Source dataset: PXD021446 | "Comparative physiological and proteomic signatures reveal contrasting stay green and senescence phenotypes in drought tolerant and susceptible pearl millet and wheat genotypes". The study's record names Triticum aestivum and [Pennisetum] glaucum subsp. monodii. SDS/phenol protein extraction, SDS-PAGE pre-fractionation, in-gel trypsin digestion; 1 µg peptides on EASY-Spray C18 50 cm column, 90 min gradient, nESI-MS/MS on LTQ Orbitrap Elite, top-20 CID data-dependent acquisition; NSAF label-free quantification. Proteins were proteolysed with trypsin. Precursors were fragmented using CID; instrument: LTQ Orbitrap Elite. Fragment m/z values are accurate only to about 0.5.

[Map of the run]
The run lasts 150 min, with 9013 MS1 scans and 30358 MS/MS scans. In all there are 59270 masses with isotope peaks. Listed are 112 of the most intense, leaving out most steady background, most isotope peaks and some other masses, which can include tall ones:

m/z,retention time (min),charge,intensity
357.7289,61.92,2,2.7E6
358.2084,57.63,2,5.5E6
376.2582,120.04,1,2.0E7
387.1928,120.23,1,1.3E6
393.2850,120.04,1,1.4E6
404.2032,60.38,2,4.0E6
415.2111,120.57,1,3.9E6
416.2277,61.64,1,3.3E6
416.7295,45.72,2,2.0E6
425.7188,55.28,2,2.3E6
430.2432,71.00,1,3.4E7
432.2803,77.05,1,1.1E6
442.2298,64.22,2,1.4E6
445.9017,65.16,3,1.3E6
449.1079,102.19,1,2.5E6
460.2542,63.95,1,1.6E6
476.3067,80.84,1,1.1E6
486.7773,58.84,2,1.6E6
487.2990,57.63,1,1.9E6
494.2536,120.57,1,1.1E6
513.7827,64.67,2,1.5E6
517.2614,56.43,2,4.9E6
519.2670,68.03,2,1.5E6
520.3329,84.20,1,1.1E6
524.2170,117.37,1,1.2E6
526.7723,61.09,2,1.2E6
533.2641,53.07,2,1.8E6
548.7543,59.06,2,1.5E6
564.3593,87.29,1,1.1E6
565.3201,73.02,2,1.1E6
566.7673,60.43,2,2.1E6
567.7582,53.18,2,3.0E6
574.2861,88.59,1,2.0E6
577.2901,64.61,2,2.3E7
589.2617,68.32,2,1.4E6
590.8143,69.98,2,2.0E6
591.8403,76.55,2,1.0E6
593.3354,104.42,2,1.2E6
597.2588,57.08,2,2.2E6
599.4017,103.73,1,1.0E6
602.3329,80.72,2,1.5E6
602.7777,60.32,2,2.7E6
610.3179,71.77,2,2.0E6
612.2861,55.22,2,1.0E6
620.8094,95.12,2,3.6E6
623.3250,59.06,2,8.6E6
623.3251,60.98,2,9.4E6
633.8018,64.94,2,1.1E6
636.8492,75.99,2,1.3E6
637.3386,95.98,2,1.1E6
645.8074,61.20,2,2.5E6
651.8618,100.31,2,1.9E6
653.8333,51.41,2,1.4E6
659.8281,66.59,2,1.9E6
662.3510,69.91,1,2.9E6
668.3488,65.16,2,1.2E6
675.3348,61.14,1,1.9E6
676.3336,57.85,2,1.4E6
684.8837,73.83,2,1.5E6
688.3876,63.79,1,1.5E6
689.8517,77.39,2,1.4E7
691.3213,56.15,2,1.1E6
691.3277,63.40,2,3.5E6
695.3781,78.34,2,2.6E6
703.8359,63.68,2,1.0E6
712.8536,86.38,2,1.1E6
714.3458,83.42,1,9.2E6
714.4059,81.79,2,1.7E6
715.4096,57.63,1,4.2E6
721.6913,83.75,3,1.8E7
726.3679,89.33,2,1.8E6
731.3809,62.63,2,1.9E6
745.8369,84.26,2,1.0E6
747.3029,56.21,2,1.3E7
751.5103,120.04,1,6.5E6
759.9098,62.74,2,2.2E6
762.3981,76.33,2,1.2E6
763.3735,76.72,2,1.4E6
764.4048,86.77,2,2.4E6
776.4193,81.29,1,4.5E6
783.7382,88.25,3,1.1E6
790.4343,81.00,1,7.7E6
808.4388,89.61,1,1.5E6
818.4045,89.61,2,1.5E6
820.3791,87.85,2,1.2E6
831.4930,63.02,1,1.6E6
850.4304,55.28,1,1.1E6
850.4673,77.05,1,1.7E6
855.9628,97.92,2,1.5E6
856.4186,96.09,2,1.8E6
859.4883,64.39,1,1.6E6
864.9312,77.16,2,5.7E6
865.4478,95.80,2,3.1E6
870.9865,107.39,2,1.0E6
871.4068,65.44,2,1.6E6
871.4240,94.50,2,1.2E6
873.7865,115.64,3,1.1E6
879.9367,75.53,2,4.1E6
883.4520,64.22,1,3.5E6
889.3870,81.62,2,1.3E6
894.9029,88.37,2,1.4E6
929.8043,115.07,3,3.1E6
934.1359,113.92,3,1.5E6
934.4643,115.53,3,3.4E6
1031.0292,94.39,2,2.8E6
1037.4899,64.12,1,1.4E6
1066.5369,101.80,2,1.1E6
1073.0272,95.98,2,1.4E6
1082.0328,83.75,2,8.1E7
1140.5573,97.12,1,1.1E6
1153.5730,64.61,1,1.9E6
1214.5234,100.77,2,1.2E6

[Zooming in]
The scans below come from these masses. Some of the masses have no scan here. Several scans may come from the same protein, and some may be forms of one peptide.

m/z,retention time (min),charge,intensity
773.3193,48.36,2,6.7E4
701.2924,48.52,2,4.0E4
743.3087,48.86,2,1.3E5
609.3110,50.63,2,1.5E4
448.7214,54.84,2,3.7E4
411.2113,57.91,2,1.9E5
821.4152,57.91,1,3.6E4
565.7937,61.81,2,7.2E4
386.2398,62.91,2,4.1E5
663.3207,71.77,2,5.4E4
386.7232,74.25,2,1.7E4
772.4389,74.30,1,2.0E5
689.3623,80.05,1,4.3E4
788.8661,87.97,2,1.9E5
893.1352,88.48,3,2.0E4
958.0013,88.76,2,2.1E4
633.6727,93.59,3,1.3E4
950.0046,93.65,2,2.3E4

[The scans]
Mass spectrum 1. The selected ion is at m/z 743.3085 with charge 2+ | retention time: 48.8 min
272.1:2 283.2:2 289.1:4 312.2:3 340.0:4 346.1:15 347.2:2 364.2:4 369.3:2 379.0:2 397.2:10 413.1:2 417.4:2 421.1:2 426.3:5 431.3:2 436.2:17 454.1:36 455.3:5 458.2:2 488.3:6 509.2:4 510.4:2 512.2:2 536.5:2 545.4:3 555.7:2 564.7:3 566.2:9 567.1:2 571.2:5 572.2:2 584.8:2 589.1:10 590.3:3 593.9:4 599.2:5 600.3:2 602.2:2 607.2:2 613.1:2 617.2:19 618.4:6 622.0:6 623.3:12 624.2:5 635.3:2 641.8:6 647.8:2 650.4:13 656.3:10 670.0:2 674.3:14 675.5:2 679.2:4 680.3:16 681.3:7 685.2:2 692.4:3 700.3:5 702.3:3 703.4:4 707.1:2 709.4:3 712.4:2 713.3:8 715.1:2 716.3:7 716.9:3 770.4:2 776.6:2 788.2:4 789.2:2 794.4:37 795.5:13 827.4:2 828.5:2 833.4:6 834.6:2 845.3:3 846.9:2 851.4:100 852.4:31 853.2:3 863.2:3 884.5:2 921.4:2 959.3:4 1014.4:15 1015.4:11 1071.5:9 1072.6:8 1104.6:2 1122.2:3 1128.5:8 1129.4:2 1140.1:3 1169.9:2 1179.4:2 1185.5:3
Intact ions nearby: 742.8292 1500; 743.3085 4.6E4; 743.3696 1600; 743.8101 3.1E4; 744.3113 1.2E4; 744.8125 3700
Ion assignments: {"851.4": "y11", "794.4": "y10", "454.1": "b7-18", "852.4": "y11 isotope", "617.2": "b8-18", "680.3": "y8", "1014.4": "y12", "346.1": "y4", "674.3": "b9-18", "795.5": "y10 isotope", "650.4": "y17^2", "623.3": "y7", "1015.4": "y12 isotope", "397.2": "b6-18", "1071.5": "y13", "566.2": "y6", "1128.5": "y14", "1072.6": "y13 isotope", "681.3": "y8 isotope", "618.4": "b8-18 isotope", "624.2": "y7 isotope", "509.2": "y5", "289.1": "y3", "959.3": "b14-18", "788.2": "b11-18", "340.0": "b5-18", "564.7": "y14^2", "845.3": "b12-18", "863.2": "b12", "1185.5": "y15", "675.5": "b9-18 isotope", "607.2": "a8", "283.2": "b4-18", "1179.4": "b16-18", "789.2": "b11-18 isotope", "1129.4": "y14 isotope", "567.1": "y6 isotope"}
Match: EGGGGGGYGGGGGGYGGGR, 0.99
From: RRM domain-containing protein (LOC123095660, A0A3B6JDJ0, Triticum aestivum)

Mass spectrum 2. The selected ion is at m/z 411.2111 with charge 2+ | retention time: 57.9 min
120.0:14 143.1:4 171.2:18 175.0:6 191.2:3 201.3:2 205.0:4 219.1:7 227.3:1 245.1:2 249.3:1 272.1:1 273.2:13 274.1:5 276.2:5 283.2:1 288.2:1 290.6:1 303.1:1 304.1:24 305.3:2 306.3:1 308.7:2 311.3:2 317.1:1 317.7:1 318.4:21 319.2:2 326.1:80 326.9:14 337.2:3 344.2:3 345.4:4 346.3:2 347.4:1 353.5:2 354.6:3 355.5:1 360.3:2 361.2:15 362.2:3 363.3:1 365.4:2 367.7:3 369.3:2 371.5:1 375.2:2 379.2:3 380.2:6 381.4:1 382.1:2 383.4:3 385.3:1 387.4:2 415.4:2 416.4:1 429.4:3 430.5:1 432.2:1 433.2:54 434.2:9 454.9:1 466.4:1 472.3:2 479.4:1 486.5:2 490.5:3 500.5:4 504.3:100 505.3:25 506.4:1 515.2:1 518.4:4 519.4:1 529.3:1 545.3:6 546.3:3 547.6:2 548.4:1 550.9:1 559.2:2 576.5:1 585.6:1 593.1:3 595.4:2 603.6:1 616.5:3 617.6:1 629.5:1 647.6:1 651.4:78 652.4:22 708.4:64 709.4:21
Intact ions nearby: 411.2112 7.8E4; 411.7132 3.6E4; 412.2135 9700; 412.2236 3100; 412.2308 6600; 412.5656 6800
Ion assignments: {"504.3": "y4", "326.1": "y5^2", "651.4": "y5", "708.4": "y6", "433.2": "y3", "505.3": "y4 isotope", "304.1": "y2", "652.4": "y5 isotope", "318.4": "b3", "709.4": "y6 isotope", "171.2": "b2", "361.2": "a4", "120.0": "imm. F", "434.2": "y3 isotope", "175.0": "y1", "518.4": "b5", "143.1": "a2", "519.4": "b5 isotope"}
Match: LGFAEER, 0.99
From: Peptide N-acetyl-beta-D-glucosaminyl asparaginase amidase A N-terminal domain-containing protein (CFC21_040617, A0A9R1JT75, Triticum aestivum)

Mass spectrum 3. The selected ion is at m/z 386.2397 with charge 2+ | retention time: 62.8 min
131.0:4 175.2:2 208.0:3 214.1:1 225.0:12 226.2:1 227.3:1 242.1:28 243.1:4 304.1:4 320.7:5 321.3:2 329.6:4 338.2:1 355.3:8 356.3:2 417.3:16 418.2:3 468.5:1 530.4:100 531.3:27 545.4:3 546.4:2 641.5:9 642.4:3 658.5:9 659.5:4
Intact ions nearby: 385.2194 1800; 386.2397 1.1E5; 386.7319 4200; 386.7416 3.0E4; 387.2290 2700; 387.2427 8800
Ion assignments: {"530.4": "y4", "242.1": "b3", "531.3": "y4 isotope", "417.3": "y3", "658.5": "y6", "641.5": "y6-17", "355.3": "b4", "659.5": "y6 isotope", "304.1": "y2", "418.2": "y3 isotope", "642.4": "y6-17 isotope", "175.2": "y1", "356.3": "b4 isotope"}
Match: IGALIER, 0.50; LGALLER, 0.50
I/L variants: identical fragment masses.
From: DUF3741 domain-containing protein (LOC123066571, A0A3B5Y5Y5, Triticum aestivum)

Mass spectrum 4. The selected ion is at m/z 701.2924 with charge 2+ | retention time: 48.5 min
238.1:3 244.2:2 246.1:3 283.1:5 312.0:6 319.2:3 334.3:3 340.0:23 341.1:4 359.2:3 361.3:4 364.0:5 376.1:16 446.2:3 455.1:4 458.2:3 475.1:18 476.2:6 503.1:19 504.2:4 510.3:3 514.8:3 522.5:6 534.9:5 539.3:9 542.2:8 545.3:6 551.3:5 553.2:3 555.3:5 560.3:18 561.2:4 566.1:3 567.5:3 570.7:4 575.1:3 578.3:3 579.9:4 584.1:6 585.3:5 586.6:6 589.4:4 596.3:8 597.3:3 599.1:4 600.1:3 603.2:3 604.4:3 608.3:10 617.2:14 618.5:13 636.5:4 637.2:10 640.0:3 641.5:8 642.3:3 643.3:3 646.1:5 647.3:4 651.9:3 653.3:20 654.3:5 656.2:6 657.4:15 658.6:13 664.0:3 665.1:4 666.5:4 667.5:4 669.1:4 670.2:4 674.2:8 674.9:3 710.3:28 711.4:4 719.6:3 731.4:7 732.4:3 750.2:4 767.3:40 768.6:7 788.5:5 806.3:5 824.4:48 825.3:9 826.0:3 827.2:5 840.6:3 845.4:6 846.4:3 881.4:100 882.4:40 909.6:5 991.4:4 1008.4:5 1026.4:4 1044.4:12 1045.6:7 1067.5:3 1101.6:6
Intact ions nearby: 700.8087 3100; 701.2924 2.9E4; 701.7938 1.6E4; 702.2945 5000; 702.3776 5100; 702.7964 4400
Ion assignments: {"881.4": "y11", "824.4": "y10", "882.4": "y11 isotope", "767.3": "y9", "710.3": "y8", "340.0": "b5-18", "653.3": "y7", "503.1": "b6-18", "560.3": "b7-18", "376.1": "y4", "617.2": "b8-18", "1044.4": "y12", "608.3": "y15^2", "539.3": "y5", "825.3": "y10 isotope", "542.2": "y13-18^2", "596.3": "y6", "731.4": "b10-18", "1045.6": "y12 isotope", "845.4": "b12-18", "654.3": "y7 isotope", "283.1": "b4-18", "1008.4": "b13-18", "711.4": "y8 isotope", "504.2": "b6-18 isotope", "561.2": "b7-18 isotope", "732.4": "b10-18 isotope", "846.4": "b12-18 isotope", "597.3": "y6 isotope", "319.2": "y3", "359.2": "y4-17"}
Match: EGGGGYGGGGGGYGGSR, 0.99
From: a variant or close relative of RRM domain-containing protein (LOC123095660, A0A3B6JDJ0, Triticum aestivum)

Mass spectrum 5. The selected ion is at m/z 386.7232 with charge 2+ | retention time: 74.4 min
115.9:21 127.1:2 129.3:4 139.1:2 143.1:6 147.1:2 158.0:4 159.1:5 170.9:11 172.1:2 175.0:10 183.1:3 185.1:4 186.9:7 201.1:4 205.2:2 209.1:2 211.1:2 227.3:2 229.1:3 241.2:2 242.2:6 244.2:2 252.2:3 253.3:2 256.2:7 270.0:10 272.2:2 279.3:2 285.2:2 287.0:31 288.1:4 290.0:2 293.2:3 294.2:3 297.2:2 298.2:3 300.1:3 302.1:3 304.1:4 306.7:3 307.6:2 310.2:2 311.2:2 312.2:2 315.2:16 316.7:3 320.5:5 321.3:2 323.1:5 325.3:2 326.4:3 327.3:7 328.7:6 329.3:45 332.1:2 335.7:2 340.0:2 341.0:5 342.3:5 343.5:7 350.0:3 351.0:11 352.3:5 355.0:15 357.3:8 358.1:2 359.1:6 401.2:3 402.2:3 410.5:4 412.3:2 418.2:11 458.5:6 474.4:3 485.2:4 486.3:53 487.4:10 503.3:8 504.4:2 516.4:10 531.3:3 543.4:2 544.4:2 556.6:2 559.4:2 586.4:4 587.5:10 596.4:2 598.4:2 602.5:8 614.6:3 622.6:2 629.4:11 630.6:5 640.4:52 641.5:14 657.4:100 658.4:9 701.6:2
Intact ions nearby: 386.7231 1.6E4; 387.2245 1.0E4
Ion assignments: {"657.4": "b6", "486.3": "b5", "640.4": "b6-17", "329.3": "b6^2", "287.0": "y2", "115.9": "y1", "355.0": "b4", "641.5": "b6-17 isotope", "629.4": "a6", "418.2": "y3", "170.9": "b2", "270.0": "y2-17", "487.4": "b5 isotope", "658.4": "b6 isotope", "143.1": "a2", "242.2": "b3", "531.3": "y4"}
Match: VAALMK[+43.0058]P, 0.90
From: glutathione transferase (LOC100037523, Q9SP56, Triticum aestivum)

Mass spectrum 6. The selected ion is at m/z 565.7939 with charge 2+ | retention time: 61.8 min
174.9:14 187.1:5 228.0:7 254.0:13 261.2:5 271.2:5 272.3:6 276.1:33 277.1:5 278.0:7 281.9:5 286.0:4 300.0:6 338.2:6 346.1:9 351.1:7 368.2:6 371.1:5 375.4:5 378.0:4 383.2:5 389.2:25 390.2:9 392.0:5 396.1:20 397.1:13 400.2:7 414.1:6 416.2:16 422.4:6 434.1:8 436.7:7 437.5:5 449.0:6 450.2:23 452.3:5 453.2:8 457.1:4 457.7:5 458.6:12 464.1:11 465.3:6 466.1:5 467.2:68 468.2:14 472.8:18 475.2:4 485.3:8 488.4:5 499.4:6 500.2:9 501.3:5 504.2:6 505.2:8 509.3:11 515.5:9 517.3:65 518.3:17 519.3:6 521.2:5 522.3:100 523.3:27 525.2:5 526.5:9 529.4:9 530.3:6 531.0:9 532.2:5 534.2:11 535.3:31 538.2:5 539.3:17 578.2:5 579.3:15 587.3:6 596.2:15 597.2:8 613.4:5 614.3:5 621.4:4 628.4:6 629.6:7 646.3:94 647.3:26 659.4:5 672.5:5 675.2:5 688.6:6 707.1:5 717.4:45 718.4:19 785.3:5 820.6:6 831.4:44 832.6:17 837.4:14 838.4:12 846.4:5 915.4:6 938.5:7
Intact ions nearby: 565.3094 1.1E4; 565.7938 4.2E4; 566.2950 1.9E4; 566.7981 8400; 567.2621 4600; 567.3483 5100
Ion assignments: {"646.3": "y5", "467.2": "b5-18", "517.3": "y4", "717.4": "y6", "831.4": "y7", "276.1": "y2", "647.3": "y5 isotope", "389.2": "y3", "396.1": "b4-18", "718.4": "y6 isotope", "472.8": "y8^2", "518.3": "y4 isotope", "832.6": "y7 isotope", "416.2": "y7^2", "596.2": "b6-18", "837.4": "b8-18", "390.2": "y3 isotope", "485.3": "b5", "938.5": "b9-18", "414.1": "b4", "628.4": "y5-18", "187.1": "b2", "614.3": "b6"}
Match: EGINAEQLTR, 0.99
From: Nuclear pore protein (CFC21_058585, A0A9R1GNC7, Triticum aestivum)

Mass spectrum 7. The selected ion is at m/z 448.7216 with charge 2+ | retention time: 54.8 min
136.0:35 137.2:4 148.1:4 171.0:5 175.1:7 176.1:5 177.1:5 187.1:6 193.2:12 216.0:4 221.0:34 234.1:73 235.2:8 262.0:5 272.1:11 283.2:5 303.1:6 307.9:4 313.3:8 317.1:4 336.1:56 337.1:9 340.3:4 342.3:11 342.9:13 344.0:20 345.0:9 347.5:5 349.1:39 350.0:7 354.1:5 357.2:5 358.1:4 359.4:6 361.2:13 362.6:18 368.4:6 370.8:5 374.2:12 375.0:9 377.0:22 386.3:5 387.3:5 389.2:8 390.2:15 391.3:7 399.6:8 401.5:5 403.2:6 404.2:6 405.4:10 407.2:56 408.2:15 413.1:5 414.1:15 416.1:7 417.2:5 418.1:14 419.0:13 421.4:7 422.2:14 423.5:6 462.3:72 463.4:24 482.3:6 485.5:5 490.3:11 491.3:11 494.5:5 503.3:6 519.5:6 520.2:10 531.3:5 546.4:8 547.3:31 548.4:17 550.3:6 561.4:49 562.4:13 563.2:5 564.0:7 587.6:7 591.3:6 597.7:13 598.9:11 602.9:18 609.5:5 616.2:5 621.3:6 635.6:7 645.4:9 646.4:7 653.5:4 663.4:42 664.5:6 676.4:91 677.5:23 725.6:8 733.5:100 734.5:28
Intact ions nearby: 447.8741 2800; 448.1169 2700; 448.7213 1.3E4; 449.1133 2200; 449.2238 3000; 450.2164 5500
Ion assignments: {"733.5": "y7", "676.4": "y6", "234.1": "y2", "462.3": "y4", "336.1": "b3", "561.4": "y5", "663.4": "b6", "349.1": "y3", "221.0": "b2", "734.5": "y7 isotope", "463.4": "y4 isotope", "677.5": "y6 isotope", "562.4": "y5 isotope", "193.2": "a2", "645.4": "b6-18", "664.5": "b6 isotope"}
Match: YGDVIDSK, 0.99
From: RRM domain-containing protein (LOC123095660, A0A3B6JDJ0, Triticum aestivum)

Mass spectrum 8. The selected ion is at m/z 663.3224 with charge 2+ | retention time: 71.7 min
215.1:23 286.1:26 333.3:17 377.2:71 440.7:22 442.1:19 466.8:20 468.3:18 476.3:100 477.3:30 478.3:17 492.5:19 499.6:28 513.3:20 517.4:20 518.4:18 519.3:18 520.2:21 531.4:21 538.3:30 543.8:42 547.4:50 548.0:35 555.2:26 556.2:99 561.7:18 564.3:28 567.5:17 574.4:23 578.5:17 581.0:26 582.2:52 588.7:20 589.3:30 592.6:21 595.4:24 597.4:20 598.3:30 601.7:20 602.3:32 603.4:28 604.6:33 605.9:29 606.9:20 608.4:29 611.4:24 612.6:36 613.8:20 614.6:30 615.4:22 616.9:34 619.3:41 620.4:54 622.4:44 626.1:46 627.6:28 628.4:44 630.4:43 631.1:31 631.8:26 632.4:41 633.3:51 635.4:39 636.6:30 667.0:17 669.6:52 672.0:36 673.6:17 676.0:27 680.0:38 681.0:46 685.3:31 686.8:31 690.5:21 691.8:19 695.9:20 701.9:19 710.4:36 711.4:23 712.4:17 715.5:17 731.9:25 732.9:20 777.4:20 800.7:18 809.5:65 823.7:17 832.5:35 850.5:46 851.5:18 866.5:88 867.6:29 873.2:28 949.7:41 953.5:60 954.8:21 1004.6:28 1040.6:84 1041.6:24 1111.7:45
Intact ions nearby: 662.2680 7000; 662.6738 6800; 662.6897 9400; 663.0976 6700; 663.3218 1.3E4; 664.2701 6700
Ion assignments: {"476.3": "y4", "866.5": "y8", "1040.6": "y10", "377.2": "y3", "809.5": "y7", "953.5": "y9", "850.5": "b9", "1111.7": "y11", "949.7": "b10", "589.3": "y5", "477.3": "y4 isotope", "867.6": "y8 isotope", "605.9": "y12^2", "286.1": "b3", "1041.6": "y10 isotope", "215.1": "b2", "517.4": "b6", "851.5": "b9 isotope"}
Match: DVASSGYGIVSDR, 0.99
From: Peptide N-acetyl-beta-D-glucosaminyl asparaginase amidase A N-terminal domain-containing protein (CFC21_040617, A0A9R1JT75, Triticum aestivum)

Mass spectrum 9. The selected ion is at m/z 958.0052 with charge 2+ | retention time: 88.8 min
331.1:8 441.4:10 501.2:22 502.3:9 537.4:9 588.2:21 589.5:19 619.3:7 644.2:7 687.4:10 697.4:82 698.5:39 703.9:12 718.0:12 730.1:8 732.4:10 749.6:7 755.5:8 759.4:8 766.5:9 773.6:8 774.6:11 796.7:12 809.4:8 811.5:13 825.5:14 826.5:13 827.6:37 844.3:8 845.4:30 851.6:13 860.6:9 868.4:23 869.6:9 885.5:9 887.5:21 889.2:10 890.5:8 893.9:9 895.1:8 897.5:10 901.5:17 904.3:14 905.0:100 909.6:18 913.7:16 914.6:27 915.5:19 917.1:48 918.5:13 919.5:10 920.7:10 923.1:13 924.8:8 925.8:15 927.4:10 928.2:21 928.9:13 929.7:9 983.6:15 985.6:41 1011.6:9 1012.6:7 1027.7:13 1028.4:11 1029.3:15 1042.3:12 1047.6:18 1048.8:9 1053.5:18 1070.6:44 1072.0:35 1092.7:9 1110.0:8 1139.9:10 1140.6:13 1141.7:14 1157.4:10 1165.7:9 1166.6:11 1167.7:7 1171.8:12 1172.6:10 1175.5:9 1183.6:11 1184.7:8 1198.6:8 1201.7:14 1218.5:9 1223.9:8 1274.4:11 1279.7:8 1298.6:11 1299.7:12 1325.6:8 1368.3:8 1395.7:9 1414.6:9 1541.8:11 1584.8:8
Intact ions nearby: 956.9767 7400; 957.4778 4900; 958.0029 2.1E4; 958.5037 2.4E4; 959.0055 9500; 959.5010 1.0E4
Ion assignments: {"697.4": "y7", "1070.6": "y10", "698.5": "y7 isotope", "845.4": "b8", "868.4": "y8", "501.2": "y5", "1047.6": "b10", "1053.5": "y10-17", "983.6": "y9", "1029.3": "b10-18", "851.6": "y8-17", "1298.6": "y12", "1183.6": "y11", "732.4": "b7", "869.6": "y8 isotope", "1414.6": "b13", "502.3": "y5 isotope", "1218.5": "b11", "1584.8": "b15", "1184.7": "y11 isotope", "331.1": "y3"}
Match: AM[+15.9949]GVELDLSDK[+43.0058]PVGLGVR, 0.40
From: Glutaredoxin-dependent peroxiredoxin (LOC123166769, A0A3B6TIG0, Triticum aestivum), if the peptide is right

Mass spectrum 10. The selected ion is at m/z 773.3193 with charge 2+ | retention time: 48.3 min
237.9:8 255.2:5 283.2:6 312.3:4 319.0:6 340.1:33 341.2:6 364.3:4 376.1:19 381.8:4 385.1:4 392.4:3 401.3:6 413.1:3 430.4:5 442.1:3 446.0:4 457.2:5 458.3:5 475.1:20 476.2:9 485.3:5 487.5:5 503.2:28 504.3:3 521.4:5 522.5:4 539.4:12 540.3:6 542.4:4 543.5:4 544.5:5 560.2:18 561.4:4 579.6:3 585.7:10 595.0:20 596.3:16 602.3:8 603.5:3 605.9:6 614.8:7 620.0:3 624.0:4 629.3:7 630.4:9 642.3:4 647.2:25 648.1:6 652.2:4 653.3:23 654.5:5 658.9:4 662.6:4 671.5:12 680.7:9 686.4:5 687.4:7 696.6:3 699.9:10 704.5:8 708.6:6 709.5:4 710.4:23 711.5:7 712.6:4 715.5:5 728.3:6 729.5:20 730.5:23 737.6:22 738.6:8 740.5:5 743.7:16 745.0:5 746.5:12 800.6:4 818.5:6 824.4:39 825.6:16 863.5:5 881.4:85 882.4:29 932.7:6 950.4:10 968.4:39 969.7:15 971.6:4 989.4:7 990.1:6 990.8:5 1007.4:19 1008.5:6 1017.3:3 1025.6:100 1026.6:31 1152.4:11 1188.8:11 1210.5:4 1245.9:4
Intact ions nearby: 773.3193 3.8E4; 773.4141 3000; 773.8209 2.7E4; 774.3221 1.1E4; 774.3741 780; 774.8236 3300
Ion assignments: {"1025.6": "y13", "881.4": "y11", "968.4": "y12", "824.4": "y10", "340.1": "b5-18", "1026.6": "y13 isotope", "882.4": "y11 isotope", "503.2": "b6-18", "647.2": "b8-18", "653.3": "y7", "710.4": "y8", "595.0": "y14^2", "1007.4": "b14", "376.1": "y4", "560.2": "b7-18", "596.3": "y6", "825.6": "y10 isotope", "539.4": "y5", "671.5": "y17-18^2", "1152.4": "b15-18", "950.4": "b13", "699.9": "y18-18^2", "680.7": "y17^2", "989.4": "b14-18", "711.5": "y8 isotope", "648.1": "b8-18 isotope", "540.3": "y5 isotope", "654.5": "y7 isotope", "863.5": "y11-18", "561.4": "b7-18 isotope", "504.3": "b6-18 isotope"}
Match: EGGGGYGSGGGGGGYGGSR, 0.99
From: RRM domain-containing protein (LOC123095660, A0A3B6JDJ0, Triticum aestivum)

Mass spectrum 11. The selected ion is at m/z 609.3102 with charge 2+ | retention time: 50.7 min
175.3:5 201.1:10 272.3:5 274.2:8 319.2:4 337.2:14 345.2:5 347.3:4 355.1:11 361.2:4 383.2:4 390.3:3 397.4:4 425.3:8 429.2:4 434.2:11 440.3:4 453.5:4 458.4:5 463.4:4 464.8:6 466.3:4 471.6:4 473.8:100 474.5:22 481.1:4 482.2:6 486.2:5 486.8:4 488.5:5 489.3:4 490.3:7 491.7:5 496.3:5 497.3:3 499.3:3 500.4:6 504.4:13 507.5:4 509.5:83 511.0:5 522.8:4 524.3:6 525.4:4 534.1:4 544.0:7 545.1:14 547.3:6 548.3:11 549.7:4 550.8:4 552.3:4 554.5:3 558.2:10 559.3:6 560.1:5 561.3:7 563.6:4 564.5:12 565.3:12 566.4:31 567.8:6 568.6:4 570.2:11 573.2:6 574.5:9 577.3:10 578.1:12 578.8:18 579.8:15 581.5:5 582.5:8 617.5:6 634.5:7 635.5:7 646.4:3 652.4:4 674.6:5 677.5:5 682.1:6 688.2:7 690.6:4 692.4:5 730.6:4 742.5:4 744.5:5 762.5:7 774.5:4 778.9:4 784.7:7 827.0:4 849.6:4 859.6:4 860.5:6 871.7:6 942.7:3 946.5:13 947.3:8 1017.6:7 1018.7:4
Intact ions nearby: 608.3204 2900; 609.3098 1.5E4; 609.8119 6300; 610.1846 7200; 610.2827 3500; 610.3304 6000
Ion assignments: {"473.8": "y9^2", "509.5": "y10^2", "566.4": "b6-18", "946.5": "y9", "434.2": "y4", "201.1": "b2", "425.3": "y8^2", "947.3": "y9 isotope", "1017.6": "y10", "547.3": "y5", "272.3": "b3", "175.3": "y1", "744.5": "y7-18", "347.3": "y3", "1018.7": "y10 isotope"}
Match: AEAPSQSLSATR, 0.99
From: Nuclear pore protein (CFC21_058585, A0A9R1GNC7, Triticum aestivum)

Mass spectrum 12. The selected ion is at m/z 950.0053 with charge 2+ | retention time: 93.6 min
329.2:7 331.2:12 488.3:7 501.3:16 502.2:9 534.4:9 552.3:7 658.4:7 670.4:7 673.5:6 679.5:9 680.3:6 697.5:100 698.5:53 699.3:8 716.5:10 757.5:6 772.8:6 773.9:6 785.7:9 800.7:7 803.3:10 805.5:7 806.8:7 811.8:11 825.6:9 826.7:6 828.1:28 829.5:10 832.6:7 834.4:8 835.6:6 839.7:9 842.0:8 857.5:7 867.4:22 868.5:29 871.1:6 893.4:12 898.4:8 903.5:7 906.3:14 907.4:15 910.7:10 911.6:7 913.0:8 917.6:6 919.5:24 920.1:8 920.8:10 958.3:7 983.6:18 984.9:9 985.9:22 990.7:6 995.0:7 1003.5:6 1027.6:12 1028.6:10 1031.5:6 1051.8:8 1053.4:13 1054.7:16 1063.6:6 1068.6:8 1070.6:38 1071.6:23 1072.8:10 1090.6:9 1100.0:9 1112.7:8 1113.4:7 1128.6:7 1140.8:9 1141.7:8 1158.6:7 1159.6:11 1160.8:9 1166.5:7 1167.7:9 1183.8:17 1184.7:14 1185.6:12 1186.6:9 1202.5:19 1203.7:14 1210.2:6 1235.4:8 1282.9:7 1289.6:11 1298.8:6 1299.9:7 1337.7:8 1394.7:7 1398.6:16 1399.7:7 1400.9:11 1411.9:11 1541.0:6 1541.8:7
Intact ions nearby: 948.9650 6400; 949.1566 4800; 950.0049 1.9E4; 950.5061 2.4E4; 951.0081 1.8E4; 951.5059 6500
Ion assignments: {"697.5": "y7", "698.5": "y7 isotope", "1070.6": "y10", "868.5": "y8", "1071.6": "y10 isotope", "1202.5": "b11", "983.6": "y9", "1183.8": "y11", "1398.6": "b13", "501.3": "y5", "1184.7": "y11 isotope", "1203.7": "b11 isotope", "331.2": "y3", "1411.9": "y13", "829.5": "b8", "716.5": "b7", "679.5": "y7-18", "898.4": "b9-18", "488.3": "b5", "1394.7": "y13-17", "1399.7": "b13 isotope", "1031.5": "b10", "1003.5": "a10", "1298.8": "y12"}
Match: AMGVELDLSDK[+43.0058]PVGLGVR, 0.90
From: Glutaredoxin-dependent peroxiredoxin (LOC123166769, A0A3B6TIG0, Triticum aestivum)

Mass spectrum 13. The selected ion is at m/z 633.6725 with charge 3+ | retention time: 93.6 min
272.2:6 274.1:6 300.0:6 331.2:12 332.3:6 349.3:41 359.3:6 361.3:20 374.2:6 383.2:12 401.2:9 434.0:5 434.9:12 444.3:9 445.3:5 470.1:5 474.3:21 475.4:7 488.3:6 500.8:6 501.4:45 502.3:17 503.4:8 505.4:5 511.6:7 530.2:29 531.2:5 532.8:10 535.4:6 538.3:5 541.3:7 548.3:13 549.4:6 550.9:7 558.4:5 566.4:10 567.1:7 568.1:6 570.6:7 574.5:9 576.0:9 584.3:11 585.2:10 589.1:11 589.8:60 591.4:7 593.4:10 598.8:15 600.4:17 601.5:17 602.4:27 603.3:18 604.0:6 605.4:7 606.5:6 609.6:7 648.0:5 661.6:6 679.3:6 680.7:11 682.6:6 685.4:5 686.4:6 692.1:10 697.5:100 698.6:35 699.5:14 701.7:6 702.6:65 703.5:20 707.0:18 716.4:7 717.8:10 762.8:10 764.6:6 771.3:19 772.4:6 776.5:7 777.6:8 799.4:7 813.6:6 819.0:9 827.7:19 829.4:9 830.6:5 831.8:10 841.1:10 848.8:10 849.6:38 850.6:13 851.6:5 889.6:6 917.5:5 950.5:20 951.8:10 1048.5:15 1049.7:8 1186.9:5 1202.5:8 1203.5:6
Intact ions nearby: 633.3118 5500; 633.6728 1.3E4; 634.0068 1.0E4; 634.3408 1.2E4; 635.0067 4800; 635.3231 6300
Same neutral mass as scan 12, at another charge and at about the same time. Recurring here: scan 12's b5, b7, b8, b11, y3, y5 and y7.
Ion assignments: {"697.5": "y7", "501.4": "y5", "349.3": "y7^2", "698.6": "y7 isotope", "771.3": "y14^2", "502.3": "y5 isotope", "601.5": "b6", "600.4": "y6", "331.2": "y3", "434.9": "y8^2", "444.3": "y4", "829.4": "b8", "1202.5": "b11", "716.4": "b7", "359.3": "b4", "488.3": "b5", "1203.5": "b11 isotope", "813.6": "b16^2", "830.6": "b8 isotope"}
Match: AMGVELDLSDK[+43.0058]PVGLGVR, 0.90
From: Glutaredoxin-dependent peroxiredoxin (LOC123166769, A0A3B6TIG0, Triticum aestivum)

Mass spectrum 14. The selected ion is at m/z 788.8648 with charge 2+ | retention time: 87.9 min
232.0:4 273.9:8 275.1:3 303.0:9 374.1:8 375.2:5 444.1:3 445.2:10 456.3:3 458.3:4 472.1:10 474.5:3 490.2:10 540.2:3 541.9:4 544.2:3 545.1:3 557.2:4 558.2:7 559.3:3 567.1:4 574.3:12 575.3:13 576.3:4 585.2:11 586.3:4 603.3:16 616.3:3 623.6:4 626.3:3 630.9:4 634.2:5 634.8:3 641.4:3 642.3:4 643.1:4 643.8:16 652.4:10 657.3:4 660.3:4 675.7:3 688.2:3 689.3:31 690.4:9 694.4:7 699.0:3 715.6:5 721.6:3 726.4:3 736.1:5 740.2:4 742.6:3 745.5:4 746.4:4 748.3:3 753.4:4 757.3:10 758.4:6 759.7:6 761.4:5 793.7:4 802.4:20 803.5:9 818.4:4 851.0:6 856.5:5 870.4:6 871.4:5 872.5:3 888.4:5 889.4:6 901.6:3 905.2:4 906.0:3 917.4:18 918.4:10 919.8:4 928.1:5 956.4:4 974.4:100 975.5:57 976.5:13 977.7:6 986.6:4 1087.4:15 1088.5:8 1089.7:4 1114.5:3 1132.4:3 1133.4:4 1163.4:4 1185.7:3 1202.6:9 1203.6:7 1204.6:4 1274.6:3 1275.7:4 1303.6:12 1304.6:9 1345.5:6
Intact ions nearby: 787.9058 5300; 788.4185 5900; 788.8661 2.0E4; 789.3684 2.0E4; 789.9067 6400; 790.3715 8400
Ion assignments: {"974.4": "y10", "975.5": "y10 isotope", "689.3": "y7", "802.4": "y8", "917.4": "y9", "603.3": "b5", "1087.4": "y11", "575.3": "a5", "1303.6": "y13", "574.3": "y6", "585.2": "b5-18", "445.2": "y5", "918.4": "y9 isotope", "472.1": "b4-18", "652.4": "y13^2", "757.3": "b7-18", "490.2": "b4", "1304.6": "y13 isotope", "690.4": "y7 isotope", "1202.6": "y12", "803.5": "y8 isotope", "1088.5": "y11 isotope", "374.1": "y4", "758.4": "b7-18 isotope", "870.4": "b8-18", "1345.5": "b13", "888.4": "b8", "375.2": "b3", "660.3": "b6", "557.2": "y6-17", "956.4": "y10-18", "642.3": "b6-18", "1274.6": "b12", "1132.4": "b10", "1114.5": "b10-18"}
Match: SWTDIGDLDEAAAGR, 0.99
From: aspartate--tRNA ligase (LOC123103284, A0A3B6KGM6, Triticum aestivum)

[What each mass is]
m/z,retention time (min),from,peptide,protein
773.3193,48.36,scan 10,EGGGGYGSGGGGGGYGGSR,RRM domain-containing protein (A0A3B6JDJ0)
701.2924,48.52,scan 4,EGGGGYGGGGGGYGGSR,a variant or close relative of RRM domain-containing protein (A0A3B6JDJ0)
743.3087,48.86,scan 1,EGGGGGGYGGGGGGYGGGR,RRM domain-containing protein (A0A3B6JDJ0)
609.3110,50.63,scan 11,AEAPSQSLSATR,Nuclear pore protein (A0A9R1GNC7)
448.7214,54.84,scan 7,YGDVIDSK,RRM domain-containing protein (A0A3B6JDJ0)
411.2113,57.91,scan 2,LGFAEER,Peptide N-acetyl-beta-D-glucosaminyl asparaginase amidase A N-terminal domain-containing protein (A0A9R1JT75)
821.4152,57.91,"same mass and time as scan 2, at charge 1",LGFAEER,Peptide N-acetyl-beta-D-glucosaminyl asparaginase amidase A N-terminal domain-containing protein (A0A9R1JT75)
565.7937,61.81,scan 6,EGINAEQLTR,Nuclear pore protein (A0A9R1GNC7)
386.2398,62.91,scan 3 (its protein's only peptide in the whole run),IGALIER (I or L uncertain),DUF3741 domain-containing protein (A0A3B5Y5Y5) (rests on one peptide)
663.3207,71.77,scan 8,DVASSGYGIVSDR,Peptide N-acetyl-beta-D-glucosaminyl asparaginase amidase A N-terminal domain-containing protein (A0A9R1JT75)
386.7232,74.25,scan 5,VAALMK[+43.0058]P,glutathione transferase (Q9SP56)
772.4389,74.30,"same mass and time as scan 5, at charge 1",VAALMK[+43.0058]P,glutathione transferase (Q9SP56)
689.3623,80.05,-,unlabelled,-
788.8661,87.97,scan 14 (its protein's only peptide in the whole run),SWTDIGDLDEAAAGR,aspartate--tRNA ligase (A0A3B6KGM6) (rests on one peptide)
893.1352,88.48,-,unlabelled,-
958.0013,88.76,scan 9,AM[+15.9949]GVELDLSDK[+43.0058]PVGLGVR (only a guess),"Glutaredoxin-dependent peroxiredoxin (A0A3B6TIG0), if the peptide is right"
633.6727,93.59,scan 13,AMGVELDLSDK[+43.0058]PVGLGVR,Glutaredoxin-dependent peroxiredoxin (A0A3B6TIG0)
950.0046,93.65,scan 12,AMGVELDLSDK[+43.0058]PVGLGVR,Glutaredoxin-dependent peroxiredoxin (A0A3B6TIG0)

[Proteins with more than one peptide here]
- Scans 1, 4, 7 and 10: 4 peptides of RRM domain-containing protein (LOC123095660, A0A3B6JDJ0, Triticum aestivum) or of its close relatives.
- Scans 2 and 8: 2 peptides of Peptide N-acetyl-beta-D-glucosaminyl asparaginase amidase A N-terminal domain-containing protein (CFC21_040617, A0A9R1JT75, Triticum aestivum). These scans cover residues 507-513 and 568-580 of its 608 residues.
- Scans 6 and 11: 2 peptides of Nuclear pore protein (CFC21_058585, A0A9R1GNC7, Triticum aestivum). These scans cover residues 61-72 and 77-86 of its 868 residues.